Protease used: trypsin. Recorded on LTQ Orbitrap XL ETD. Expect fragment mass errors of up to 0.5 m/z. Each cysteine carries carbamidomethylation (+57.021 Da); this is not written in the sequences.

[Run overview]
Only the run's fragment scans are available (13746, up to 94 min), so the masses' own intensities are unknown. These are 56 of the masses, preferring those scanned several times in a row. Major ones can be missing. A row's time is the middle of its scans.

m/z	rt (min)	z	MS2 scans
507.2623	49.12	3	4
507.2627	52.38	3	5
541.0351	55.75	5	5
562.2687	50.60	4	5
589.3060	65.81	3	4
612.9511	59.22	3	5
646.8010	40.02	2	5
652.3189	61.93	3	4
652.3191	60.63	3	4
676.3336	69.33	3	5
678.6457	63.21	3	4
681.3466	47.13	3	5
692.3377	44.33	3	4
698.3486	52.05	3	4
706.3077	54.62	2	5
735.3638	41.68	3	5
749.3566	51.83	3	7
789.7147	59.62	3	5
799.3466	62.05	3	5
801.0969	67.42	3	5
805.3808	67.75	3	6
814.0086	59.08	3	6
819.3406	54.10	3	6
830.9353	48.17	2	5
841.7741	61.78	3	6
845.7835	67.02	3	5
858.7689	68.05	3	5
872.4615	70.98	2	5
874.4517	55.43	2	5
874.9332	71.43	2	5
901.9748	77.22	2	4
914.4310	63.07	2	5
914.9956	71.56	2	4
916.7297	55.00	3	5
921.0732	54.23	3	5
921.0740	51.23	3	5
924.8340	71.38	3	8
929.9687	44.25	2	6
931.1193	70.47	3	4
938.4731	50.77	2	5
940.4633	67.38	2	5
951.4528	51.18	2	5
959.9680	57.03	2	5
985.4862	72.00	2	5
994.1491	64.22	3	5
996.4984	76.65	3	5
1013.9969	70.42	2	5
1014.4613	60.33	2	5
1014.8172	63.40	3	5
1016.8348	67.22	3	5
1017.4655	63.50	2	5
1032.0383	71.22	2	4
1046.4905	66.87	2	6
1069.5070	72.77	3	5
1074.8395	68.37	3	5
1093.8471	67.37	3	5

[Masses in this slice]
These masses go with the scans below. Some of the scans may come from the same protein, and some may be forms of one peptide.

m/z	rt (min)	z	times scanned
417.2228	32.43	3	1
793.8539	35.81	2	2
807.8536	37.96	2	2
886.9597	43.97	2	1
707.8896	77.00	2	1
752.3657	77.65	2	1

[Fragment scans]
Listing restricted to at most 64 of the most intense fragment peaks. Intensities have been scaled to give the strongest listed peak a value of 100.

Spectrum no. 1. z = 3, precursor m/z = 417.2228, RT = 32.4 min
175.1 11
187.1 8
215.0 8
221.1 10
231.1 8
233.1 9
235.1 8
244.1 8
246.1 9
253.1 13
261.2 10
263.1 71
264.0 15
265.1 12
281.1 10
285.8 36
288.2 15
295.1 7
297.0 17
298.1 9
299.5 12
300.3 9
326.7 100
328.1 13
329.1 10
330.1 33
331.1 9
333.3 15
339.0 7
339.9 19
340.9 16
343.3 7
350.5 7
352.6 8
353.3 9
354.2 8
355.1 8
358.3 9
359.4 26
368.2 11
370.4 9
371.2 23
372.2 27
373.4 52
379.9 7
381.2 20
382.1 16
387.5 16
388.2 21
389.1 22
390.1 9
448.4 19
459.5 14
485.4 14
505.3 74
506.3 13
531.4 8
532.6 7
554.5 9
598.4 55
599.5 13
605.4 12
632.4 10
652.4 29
Best match: AAKDVLFGDSAR
Estimated confidence: firm
Runners-up: none close
Explained peaks: 175.1 is y1; 326.7 is y6^2+; 333.3 is y3; 368.2 is b4-18; 373.4 is b7^2+; 448.4 is y4; 459.5 is b9^2+; 485.4 is b5; 505.3 is y5; 506.3 is y5 13C; 554.5 is y10^2+; 598.4 is b6; 599.5 is b6 13C; 652.4 is y6

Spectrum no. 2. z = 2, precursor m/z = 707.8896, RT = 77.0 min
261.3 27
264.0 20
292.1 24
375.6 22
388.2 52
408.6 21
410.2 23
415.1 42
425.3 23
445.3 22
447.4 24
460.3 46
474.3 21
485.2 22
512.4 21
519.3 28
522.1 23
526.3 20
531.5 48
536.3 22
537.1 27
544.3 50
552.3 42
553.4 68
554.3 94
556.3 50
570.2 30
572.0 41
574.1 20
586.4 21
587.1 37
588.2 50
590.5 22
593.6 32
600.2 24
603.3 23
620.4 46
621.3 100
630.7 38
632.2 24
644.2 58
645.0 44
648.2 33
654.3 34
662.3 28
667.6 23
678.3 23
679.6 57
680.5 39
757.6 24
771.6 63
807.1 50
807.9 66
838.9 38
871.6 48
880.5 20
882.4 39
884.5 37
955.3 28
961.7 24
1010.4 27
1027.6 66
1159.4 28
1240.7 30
Best match: [+27.9949]-M[+15.9949]LVGVNILADAVR
Estimated confidence: good
Runners-up: none close
Explained peaks: 261.3 is a2; 388.2 is b3; 445.3 is b4; 460.3 is y4; 526.3 is b5-18; 531.5 is y5; 544.3 is b5; 620.4 is y12^2+; 757.6 is y7; 771.6 is b7; 871.6 is y8; 884.5 is b8; 1027.6 is y10; 1240.7 is b12

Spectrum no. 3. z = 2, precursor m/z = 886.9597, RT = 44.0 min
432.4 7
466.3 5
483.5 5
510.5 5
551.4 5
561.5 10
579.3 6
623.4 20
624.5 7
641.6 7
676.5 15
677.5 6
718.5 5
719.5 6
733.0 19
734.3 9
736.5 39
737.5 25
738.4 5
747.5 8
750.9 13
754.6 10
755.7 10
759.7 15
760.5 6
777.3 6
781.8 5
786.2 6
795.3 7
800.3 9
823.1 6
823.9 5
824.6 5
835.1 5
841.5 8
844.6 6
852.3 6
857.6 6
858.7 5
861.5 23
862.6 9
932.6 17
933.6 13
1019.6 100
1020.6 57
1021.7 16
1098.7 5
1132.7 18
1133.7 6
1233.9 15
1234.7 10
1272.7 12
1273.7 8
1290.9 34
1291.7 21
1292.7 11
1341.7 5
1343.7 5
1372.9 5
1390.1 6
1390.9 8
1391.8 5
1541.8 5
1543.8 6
Best match: AIAQVGTISANADETVGR
Estimated confidence: firm
Runners-up: none close
Explained peaks: 432.4 is y4; 483.5 is b5; 510.5 is y10^2+; 561.5 is y5; 623.4 is b7-18; 641.6 is b7; 676.5 is y6; 677.5 is y6 13C; 736.5 is b8-18; 747.5 is y7; 754.6 is b8; 759.7 is y15^2+; 824.6 is b9-17; 841.5 is b9; 844.6 is y8-17; 861.5 is y8; 862.6 is y8 13C; 932.6 is y9; 1019.6 is y10; 1020.6 is y10 13C; 1132.7 is y11; 1133.7 is y11 13C; 1233.9 is y12; 1234.7 is y12 13C; 1272.7 is y13-18; 1290.9 is y13; 1372.9 is y14-17

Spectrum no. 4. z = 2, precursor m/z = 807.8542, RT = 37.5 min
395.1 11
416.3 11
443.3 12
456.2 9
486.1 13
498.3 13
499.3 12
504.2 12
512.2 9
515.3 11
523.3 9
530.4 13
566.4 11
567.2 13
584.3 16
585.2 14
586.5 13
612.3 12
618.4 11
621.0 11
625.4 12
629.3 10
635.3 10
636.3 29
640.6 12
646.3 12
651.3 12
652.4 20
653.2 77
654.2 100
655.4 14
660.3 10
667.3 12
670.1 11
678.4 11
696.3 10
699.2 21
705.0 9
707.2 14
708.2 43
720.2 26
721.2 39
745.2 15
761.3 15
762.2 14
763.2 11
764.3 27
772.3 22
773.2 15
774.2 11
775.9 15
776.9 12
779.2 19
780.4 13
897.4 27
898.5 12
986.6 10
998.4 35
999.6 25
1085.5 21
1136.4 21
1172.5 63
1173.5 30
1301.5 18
Best match: AEIESSTS[+27.9949]DYDIEK
Estimated confidence: good
Runners-up: none close
Explained peaks: 443.3 is b4; 504.2 is y4; 512.2 is b5-18; 651.3 is y11^2+; 667.3 is y5; 708.2 is y12^2+; 764.3 is y6-18; 772.3 is y13^2+; 897.4 is y7; 898.5 is y7 13C; 998.4 is y8; 999.6 is y8 13C; 1085.5 is y9; 1172.5 is y10; 1173.5 is y10 13C; 1301.5 is y11

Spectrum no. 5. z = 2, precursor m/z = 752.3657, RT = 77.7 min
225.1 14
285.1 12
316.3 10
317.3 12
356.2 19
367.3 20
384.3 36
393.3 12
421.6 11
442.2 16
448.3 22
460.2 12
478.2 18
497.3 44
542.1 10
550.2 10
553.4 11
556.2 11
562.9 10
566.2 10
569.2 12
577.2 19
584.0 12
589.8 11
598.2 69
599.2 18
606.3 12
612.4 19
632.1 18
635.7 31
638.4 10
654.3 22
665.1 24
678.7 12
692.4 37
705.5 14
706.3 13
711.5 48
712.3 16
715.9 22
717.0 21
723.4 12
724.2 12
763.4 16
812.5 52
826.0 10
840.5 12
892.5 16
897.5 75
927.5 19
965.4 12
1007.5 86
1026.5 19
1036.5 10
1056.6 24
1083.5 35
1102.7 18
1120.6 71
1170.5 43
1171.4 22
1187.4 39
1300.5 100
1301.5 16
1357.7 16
Best match: FWSGVDFNQLYK
Estimated confidence: firm
Runners-up: none close
Explained peaks: 393.3 is a3; 460.2 is b4-18; 478.2 is b4; 577.2 is b5; 665.1 is y5; 678.7 is y11^2+; 692.4 is b6; 812.5 is y6; 927.5 is y7; 1026.5 is y8; 1083.5 is y9; 1170.5 is y10; 1171.4 is y10 13C; 1357.7 is b11

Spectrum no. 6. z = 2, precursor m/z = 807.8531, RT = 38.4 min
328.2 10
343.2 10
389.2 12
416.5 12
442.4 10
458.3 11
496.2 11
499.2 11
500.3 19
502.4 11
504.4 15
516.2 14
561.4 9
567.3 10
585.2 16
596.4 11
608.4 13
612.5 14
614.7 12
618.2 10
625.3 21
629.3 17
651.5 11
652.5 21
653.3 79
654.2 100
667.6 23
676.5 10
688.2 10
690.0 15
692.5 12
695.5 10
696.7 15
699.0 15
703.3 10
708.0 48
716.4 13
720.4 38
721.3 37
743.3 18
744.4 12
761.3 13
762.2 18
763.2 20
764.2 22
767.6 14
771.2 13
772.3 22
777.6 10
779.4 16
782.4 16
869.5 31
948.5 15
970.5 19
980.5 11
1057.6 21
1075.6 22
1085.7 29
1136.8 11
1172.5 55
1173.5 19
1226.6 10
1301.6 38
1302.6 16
Best match: AEIES[+27.9949]STSDYDIEK
Estimated confidence: tentative
Runners-up: AEIESS[+27.9949]TSDYDIEK [speculative]; AEIESST[+27.9949]SDYDIEK [speculative]
These differ only in where the modification sits.
Explained peaks, assuming the first: 389.2 is y3; 504.4 is y4; 651.5 is y11^2+; 708.0 is y12^2+; 782.4 is y6; 869.5 is y7; 948.5 is b9; 970.5 is y8; 1057.6 is y9; 1172.5 is y10; 1173.5 is y10 13C; 1226.6 is b11; 1301.6 is y11; 1302.6 is y11 13C

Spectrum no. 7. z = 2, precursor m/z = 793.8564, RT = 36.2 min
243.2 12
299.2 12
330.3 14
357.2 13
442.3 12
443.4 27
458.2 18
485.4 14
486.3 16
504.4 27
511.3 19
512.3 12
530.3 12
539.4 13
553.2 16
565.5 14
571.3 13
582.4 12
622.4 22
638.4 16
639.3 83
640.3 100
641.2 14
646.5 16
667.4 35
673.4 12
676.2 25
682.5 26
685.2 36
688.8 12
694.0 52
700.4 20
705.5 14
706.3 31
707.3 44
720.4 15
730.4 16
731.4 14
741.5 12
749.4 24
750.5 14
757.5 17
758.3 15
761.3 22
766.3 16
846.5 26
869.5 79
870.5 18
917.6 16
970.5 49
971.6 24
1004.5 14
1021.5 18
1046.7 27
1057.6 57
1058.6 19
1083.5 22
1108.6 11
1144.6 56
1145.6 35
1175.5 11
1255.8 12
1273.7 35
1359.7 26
Compared with scan 4, the neutral mass is about 28.00 Da lighter. Shared peaks include that scan's b4, y4 and y5. Moved by the same mass: scan 4's y7 to 869.5, y8 to 970.5, y9 to 1057.6, y10 to 1144.6, y11 to 1273.7.
Best match: AEIESSTSDYDIEK
Estimated confidence: firm
Runners-up: none close
Explained peaks: 443.4 is b4; 504.4 is y4; 530.3 is b5; 667.4 is y5; 694.0 is y12^2+; 700.4 is b7-18; 869.5 is y7; 870.5 is y7 13C; 970.5 is y8; 971.6 is y8 13C; 1057.6 is y9; 1058.6 is y9 13C; 1083.5 is b10; 1144.6 is y10; 1145.6 is y10 13C; 1273.7 is y11

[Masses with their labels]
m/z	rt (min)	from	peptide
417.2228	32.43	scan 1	AAKDVLFGDSAR
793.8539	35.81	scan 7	AEIESSTSDYDIEK
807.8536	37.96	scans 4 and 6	AEIESSTS[+27.9949]DYDIEK
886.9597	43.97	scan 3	AIAQVGTISANADETVGR
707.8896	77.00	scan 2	[+27.9949]-M[+15.9949]LVGVNILADAVR
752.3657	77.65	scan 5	FWSGVDFNQLYK